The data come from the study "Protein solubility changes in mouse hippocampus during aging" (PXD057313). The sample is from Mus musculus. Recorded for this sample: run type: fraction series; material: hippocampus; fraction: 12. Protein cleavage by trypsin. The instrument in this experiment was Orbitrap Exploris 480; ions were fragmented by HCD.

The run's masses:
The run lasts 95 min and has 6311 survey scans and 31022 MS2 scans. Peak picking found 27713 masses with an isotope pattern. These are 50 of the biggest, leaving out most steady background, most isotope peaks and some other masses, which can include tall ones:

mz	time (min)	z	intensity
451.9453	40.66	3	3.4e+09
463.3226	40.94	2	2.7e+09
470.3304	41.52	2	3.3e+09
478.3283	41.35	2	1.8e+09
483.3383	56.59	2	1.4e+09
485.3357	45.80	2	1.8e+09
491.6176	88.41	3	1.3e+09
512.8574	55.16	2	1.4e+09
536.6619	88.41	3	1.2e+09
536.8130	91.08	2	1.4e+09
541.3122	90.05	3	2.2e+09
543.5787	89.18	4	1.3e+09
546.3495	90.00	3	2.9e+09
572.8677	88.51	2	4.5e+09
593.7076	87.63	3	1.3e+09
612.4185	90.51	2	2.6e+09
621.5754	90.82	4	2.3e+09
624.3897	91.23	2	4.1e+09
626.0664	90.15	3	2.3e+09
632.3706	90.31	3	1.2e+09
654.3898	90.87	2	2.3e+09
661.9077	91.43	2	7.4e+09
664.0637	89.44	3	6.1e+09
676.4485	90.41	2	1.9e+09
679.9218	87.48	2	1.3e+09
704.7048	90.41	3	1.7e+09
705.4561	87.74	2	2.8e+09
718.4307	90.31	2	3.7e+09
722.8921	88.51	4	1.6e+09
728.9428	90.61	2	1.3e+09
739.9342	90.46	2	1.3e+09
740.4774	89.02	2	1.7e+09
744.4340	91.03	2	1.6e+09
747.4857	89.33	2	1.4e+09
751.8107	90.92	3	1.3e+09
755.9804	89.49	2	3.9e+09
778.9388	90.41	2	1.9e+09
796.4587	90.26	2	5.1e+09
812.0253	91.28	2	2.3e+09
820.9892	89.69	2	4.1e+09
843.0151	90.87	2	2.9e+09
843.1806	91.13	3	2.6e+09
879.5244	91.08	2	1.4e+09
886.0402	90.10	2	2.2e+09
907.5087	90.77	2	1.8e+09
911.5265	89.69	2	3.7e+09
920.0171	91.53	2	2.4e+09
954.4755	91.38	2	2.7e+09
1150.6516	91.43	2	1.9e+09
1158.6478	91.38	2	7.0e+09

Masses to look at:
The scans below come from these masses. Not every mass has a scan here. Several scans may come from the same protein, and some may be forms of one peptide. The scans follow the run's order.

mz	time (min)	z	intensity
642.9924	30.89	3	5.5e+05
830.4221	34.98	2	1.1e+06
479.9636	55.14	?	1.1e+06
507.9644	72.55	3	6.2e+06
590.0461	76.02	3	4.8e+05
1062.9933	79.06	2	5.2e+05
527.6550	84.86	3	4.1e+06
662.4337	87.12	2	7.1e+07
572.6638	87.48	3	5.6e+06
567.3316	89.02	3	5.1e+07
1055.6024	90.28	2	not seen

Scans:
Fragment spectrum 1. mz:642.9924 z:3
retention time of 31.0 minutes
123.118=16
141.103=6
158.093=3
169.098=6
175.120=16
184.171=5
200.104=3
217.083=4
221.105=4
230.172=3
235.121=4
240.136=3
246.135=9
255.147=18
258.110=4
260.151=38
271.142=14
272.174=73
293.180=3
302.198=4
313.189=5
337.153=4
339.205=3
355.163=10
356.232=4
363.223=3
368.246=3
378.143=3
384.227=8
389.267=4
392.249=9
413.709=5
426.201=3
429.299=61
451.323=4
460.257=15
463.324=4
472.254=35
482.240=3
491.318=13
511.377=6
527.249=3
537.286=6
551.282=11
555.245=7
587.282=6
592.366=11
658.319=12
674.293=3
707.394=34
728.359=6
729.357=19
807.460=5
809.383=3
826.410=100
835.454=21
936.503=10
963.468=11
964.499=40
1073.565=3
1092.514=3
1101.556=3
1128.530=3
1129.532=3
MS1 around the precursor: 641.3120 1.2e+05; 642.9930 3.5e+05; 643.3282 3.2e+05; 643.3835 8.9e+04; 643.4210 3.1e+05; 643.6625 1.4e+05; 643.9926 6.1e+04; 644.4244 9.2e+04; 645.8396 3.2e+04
Interpretation: [TMTpro]-SVTDQEHPAADAEPR
Estimated probability: 99%
Alternatives: none
Fragment annotation:
141.103 → int. PA-CO
158.093 → y1-NH3
169.098 → int. PA
175.120 → y1
217.083 → int. TD
235.121 → int. HP
240.136 → int. PAA
255.147 → y2-NH3
258.110 → int. QE
272.174 → y2
355.163 → int. PAAD
392.249 → b1
413.709 → y8++
426.201 → int. PAADA
463.324 → a2
472.254 → y4
482.240 → y9++
491.318 → b2
551.282 → b7++
555.245 → int. PAADAE
587.282 → y5
592.366 → b3
658.319 → y6
707.394 → b4
728.359 → b11++
729.357 → y7
807.460 → a5
809.383 → y8-NH3
826.410 → y8
835.454 → b5
936.503 → a6
963.468 → y9
964.499 → b6
1073.565 → a7
1092.514 → y10
1101.556 → b7

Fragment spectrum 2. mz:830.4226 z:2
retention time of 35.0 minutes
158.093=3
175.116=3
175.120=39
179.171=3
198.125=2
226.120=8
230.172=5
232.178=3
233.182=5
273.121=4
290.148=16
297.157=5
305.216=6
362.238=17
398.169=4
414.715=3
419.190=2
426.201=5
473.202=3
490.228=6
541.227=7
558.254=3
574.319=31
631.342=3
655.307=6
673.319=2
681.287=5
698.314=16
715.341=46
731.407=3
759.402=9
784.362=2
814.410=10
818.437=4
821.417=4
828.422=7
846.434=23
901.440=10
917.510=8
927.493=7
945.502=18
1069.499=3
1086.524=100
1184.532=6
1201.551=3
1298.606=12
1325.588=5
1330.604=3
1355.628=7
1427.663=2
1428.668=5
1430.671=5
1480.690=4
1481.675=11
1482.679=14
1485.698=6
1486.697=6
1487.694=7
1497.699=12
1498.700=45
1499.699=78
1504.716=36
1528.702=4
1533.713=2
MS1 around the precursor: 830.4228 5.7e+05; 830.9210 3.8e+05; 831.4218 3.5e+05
Interpretation: [TMTpro]-GPDGQSVPQAEDR
Estimated probability: 99%
Alternatives: none
Fragment annotation:
158.093 → y1-NH3
175.120 → y1
198.125 → int. PQ-CO
226.120 → int. PQ
273.121 → y2-NH3
290.148 → y2
297.157 → int. PQA
305.216 → cleaved tag
362.238 → b1
398.169 → int. PDGQ
419.190 → y3
426.201 → int. PQAE
473.202 → y4-NH3
490.228 → y4
541.227 → int. PQAED
574.319 → b3
631.342 → b4
698.314 → y6-NH3
715.341 → y6
731.407 → a5
759.402 → b5
814.410 → y7
818.437 → a6
821.417 → precursor-H2O++
828.422 → b6-H2O
846.434 → b6
901.440 → y8
917.510 → a7
927.493 → b7-H2O
945.502 → b7
1069.499 → y10-NH3
1086.524 → y10
1184.532 → y11-NH3
1201.551 → y11
1298.606 → y12

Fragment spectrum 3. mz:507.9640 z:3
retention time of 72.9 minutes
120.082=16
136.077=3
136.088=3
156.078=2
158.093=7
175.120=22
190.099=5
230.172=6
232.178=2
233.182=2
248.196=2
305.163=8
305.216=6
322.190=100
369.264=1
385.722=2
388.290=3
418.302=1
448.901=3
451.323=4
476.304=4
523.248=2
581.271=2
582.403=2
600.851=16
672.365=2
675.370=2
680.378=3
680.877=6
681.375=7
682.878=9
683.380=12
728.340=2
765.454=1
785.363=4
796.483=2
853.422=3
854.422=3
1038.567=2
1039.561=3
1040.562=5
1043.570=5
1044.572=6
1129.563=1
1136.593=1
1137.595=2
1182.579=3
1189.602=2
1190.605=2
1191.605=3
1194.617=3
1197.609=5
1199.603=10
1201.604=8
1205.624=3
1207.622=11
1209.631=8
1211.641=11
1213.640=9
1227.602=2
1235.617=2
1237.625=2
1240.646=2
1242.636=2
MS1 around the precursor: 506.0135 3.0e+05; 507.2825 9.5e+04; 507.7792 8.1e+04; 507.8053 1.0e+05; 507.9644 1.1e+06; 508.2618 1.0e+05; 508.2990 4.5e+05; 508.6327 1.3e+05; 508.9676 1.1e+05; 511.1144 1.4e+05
Interpretation: [TMTpro]-K[TMTpro]GFGSDFR
Estimated probability: 98%
Alternatives: none
Fragment annotation:
120.082 → immonium F
158.093 → y1-NH3
175.120 → y1
305.163 → y2-NH3
305.216 → cleaved tag
322.190 → y2
369.264 → b1++
581.271 → y5
600.851 → b6++
728.340 → y6
785.363 → y7

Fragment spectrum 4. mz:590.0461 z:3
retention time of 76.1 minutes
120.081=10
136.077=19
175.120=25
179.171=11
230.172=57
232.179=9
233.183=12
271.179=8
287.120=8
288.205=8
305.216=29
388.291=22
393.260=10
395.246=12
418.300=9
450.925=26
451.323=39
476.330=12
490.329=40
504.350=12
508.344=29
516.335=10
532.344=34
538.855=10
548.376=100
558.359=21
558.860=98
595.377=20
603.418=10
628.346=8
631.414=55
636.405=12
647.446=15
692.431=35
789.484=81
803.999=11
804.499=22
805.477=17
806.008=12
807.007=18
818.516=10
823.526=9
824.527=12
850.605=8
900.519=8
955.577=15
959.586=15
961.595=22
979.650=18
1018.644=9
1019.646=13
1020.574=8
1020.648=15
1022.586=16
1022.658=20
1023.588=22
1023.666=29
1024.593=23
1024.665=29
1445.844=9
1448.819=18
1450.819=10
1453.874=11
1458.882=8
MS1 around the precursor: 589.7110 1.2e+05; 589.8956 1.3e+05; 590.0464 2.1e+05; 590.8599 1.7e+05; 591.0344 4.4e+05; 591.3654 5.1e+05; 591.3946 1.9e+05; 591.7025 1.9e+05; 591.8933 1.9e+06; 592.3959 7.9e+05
Interpretation: [TMTpro]-K[TMTpro]LEPPSGK[TMTpro]
Estimated probability: 98%
Alternatives: none
Fragment annotation:
305.216 → cleaved tag
395.246 → y5++
451.323 → y1
490.329 → b3++
508.344 → y2
538.855 → b4++
595.377 → y3
692.431 → y4
789.484 → y5
850.605 → b2
900.519 → y6-H2O
979.650 → b3

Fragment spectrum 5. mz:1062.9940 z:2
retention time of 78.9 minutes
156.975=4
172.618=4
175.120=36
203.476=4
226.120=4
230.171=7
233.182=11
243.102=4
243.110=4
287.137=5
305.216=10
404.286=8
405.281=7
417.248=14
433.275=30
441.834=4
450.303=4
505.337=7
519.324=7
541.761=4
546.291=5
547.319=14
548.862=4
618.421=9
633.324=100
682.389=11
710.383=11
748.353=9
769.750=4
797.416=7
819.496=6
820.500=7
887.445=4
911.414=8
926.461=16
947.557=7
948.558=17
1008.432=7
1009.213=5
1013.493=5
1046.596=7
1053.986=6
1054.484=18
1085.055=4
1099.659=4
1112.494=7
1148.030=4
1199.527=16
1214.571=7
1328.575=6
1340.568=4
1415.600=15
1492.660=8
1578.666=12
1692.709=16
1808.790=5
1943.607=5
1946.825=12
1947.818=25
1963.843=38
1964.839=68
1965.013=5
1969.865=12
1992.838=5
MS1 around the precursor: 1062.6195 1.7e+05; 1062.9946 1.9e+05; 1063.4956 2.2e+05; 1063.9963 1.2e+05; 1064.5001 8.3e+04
Interpretation: [TMTpro]-QNYSESSNYDSELER
Estimated probability: 99%
Alternatives: none
Fragment annotation:
175.120 → y1
287.137 → y2-NH3
305.216 → cleaved tag
405.281 → a1
417.248 → y3
433.275 → b1
519.324 → a2
546.291 → y4
547.319 → b2
633.324 → y5
682.389 → a3
710.383 → b3
748.353 → y6
797.416 → b4
911.414 → y7
926.461 → b5
1008.432 → y8-NH3
1013.493 → b6
1053.986 → precursor-H2O++
1054.484 → precursor-NH3++
1112.494 → y9
1199.527 → y10
1214.571 → b8
1328.575 → y11
1415.600 → y12
1492.660 → b10
1578.666 → y13
1692.709 → y14

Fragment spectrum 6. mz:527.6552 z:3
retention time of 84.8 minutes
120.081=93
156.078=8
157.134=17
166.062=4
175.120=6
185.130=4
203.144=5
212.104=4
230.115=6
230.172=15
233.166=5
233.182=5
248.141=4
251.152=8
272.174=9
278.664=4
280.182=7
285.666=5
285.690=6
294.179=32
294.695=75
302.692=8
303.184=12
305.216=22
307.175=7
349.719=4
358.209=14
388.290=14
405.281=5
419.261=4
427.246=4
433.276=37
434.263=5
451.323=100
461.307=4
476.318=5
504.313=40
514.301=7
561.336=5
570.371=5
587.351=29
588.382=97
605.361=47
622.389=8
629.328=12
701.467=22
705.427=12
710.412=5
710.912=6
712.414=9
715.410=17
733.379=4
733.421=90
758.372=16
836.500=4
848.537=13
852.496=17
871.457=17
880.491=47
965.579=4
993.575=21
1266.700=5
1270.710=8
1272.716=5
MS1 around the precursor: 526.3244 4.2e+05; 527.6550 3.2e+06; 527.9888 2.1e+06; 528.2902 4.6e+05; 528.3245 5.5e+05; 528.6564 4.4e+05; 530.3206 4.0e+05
Interpretation: [TMTpro]-QATQFLHK[TMTpro]
Estimated probability: 99%
Alternatives: none
Fragment annotation:
120.081 → immonium F
212.104 → int. TQ-H2O
230.115 → int. TQ
251.152 → int. LH
294.695 → y2++
305.216 → cleaved tag
405.281 → a1
433.276 → b1
451.323 → y1
476.318 → a2
504.313 → b2
570.371 → y2-H2O
587.351 → b3-H2O
588.382 → y2
605.361 → b3
701.467 → y3
705.427 → a4
715.410 → b4-H2O
733.421 → b4
848.537 → y4
852.496 → a5
880.491 → b5
965.579 → a6
993.575 → b6

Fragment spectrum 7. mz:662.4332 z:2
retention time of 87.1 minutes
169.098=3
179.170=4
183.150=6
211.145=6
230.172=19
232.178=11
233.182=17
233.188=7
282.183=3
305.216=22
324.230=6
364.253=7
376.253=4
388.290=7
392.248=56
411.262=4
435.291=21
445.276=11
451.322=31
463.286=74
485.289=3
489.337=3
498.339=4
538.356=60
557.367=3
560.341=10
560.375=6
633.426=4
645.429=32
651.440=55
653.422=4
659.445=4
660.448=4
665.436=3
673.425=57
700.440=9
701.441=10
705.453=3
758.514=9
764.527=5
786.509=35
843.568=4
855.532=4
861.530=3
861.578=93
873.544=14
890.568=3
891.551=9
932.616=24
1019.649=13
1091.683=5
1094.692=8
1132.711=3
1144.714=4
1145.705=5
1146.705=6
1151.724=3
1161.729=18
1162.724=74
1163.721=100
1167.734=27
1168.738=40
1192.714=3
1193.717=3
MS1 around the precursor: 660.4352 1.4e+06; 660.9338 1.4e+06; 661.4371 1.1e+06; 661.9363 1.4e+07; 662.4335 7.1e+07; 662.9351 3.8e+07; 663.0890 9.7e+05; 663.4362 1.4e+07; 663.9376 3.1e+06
Interpretation: [TMTpro]-SAPILSK[TMTpro]
Estimated probability: 90%
Alternatives: [TMTpro]-SAPLLSK[TMTpro], 5%
Fragment annotation under the best match:
169.098 → int. AP
183.150 → int. PI-CO
211.145 → int. PI
282.183 → int. API
305.216 → cleaved tag
324.230 → int. PIL
364.253 → a1
392.248 → b1
411.262 → int. PILS
435.291 → a2
445.276 → b2-H2O
451.322 → y1
463.286 → b2
538.356 → y2
560.341 → b3
633.426 → y3-H2O
645.429 → a4
651.440 → y3
653.422 → precursor-H2O++
673.425 → b4
758.514 → a5
764.527 → y4
786.509 → b5
843.568 → y5-H2O
855.532 → b6-H2O
861.578 → y5
873.544 → b6
932.616 → y6

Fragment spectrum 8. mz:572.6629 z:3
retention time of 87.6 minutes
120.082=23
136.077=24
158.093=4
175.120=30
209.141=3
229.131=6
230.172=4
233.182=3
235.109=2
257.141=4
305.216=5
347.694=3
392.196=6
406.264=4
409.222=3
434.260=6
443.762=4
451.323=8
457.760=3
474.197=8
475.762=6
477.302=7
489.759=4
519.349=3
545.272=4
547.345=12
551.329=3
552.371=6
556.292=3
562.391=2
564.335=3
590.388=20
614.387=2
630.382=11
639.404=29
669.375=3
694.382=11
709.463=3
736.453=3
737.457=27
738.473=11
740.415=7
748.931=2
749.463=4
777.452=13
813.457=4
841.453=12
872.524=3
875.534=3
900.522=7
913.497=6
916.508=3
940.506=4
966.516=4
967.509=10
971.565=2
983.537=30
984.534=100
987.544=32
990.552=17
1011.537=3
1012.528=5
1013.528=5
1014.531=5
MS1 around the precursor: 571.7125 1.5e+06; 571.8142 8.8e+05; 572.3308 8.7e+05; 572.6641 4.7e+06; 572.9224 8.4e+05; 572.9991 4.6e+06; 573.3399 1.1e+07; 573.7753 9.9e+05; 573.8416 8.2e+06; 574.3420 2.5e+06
Interpretation: [TMTpro]-EIM[Oxidation]FHVSTK[TMTpro]
Estimated probability: 99%
Alternatives: none
Fragment annotation:
120.082 → immonium F
305.216 → cleaved tag
406.264 → a1
434.260 → b1
451.323 → y1
489.759 → b5++
519.349 → a2
547.345 → b2
551.329 → precursor-CH4SO+++
552.371 → y2
630.382 → b3-CH4SO
639.404 → y3
694.382 → b3
738.473 → y4
777.452 → b4-CH4SO
813.457 → a4
841.453 → b4
875.534 → y5

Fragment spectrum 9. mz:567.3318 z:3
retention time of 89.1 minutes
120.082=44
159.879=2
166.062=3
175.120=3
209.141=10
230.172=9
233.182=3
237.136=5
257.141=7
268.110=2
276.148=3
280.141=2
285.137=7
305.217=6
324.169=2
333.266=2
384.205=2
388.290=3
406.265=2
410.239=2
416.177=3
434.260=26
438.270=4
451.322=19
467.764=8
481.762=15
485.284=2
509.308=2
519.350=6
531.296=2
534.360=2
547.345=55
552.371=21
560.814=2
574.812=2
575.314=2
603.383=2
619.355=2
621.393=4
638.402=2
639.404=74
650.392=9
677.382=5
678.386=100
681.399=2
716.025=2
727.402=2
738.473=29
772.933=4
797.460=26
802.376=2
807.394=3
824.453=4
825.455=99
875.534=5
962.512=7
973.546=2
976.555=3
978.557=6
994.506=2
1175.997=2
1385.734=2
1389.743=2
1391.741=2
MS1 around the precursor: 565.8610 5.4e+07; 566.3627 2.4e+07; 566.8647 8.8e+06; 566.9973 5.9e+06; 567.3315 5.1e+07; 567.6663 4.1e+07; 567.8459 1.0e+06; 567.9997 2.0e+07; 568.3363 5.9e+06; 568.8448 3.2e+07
Compared with scan 8, this peptide measures about 15.99 Da lighter. The peaks in common include scan 8's b1, b2, y1, y2, y3, y4 and y5. Moved by the same mass, divided by the ion's charge: that scan's b3 to 678.386, b4 to 825.455, b5++ to 481.762.
Interpretation: [TMTpro]-EIMFHVSTK[TMTpro]
Estimated probability: 99%
Alternatives: none
Fragment annotation:
120.082 → immonium F
209.141 → int. HV-CO
237.136 → int. HV
257.141 → int. FH-CO
285.137 → int. FH
305.217 → cleaved tag
324.169 → int. HVS
384.205 → int. FHV
406.265 → a1
416.177 → int. MFH
434.260 → b1
438.270 → y5++
451.322 → y1
481.762 → b5++
519.350 → a2
531.296 → b6++
534.360 → y2-H2O
547.345 → b2
552.371 → y2
574.812 → b7++
575.314 → b7++ iso1
621.393 → y3-H2O
639.404 → y3
650.392 → a3
678.386 → b3
738.473 → y4
797.460 → a4
825.455 → b4
875.534 → y5
962.512 → b5

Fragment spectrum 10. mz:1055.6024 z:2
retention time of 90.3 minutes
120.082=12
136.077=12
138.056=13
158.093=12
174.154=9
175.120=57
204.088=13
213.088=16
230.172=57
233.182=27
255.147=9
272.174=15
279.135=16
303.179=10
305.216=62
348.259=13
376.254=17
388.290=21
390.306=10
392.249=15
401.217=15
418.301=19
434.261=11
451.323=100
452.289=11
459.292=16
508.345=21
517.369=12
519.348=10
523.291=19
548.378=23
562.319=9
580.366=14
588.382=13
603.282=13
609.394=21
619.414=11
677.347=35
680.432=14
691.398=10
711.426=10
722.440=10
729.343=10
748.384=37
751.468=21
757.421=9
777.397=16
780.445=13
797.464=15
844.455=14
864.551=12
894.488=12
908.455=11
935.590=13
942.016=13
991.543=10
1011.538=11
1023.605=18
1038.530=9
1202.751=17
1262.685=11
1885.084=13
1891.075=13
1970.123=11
Interpretation: [TMTpro]-AM[Oxidation]PSNSPVAALAATGK[TMTpro]
Estimated probability: 99%
Alternatives: none
Fragment annotation:
305.216 → cleaved tag
348.259 → a1
376.254 → b1
451.323 → y1
452.289 → int. PVAAL
459.292 → b2-CH4SO
508.345 → y2
523.291 → b2
609.394 → y3
680.432 → y4
751.468 → y5
757.421 → b5-CH4SO
844.455 → b6-CH4SO
864.551 → y6
908.455 → b6
935.590 → y7
1023.605 → precursor-CH4SO++
1202.751 → y10

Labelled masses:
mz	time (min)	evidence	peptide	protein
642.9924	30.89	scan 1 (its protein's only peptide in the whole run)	[TMTpro]-SVTDQEHPAADAEPR	Dner (rests on one peptide)
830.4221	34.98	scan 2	[TMTpro]-GPDGQSVPQAEDR	Ank3
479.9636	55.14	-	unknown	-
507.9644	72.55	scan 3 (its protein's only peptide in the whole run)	[TMTpro]-K[TMTpro]GFGSDFR	Hexb (rests on one peptide)
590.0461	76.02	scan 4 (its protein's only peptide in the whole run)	[TMTpro]-K[TMTpro]LEPPSGK[TMTpro]	Bcar3 (rests on one peptide)
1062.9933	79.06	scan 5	[TMTpro]-QNYSESSNYDSELER	Atrx
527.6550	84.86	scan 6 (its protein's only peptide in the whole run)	[TMTpro]-QATQFLHK[TMTpro]	Nrip2 (rests on one peptide)
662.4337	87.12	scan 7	[TMTpro]-SAPILSK[TMTpro]	Ank3
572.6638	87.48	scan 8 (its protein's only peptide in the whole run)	[TMTpro]-EIM[Oxidation]FHVSTK[TMTpro]	Rap1gap (or a close relative) (rests on one peptide)
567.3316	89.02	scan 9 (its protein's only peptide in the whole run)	[TMTpro]-EIMFHVSTK[TMTpro]	Rap1gap (or a close relative) (rests on one peptide)
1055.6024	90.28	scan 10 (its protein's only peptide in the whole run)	[TMTpro]-AM[Oxidation]PSNSPVAALAATGK[TMTpro]	Vapb (rests on one peptide)

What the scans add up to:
- Scans 2 and 7: 2 peptides of 480-kDa ankyrinG (Ank3, W6PPR4). These scans cover residues 324-330 and 2642-2654 of its 4332 residues.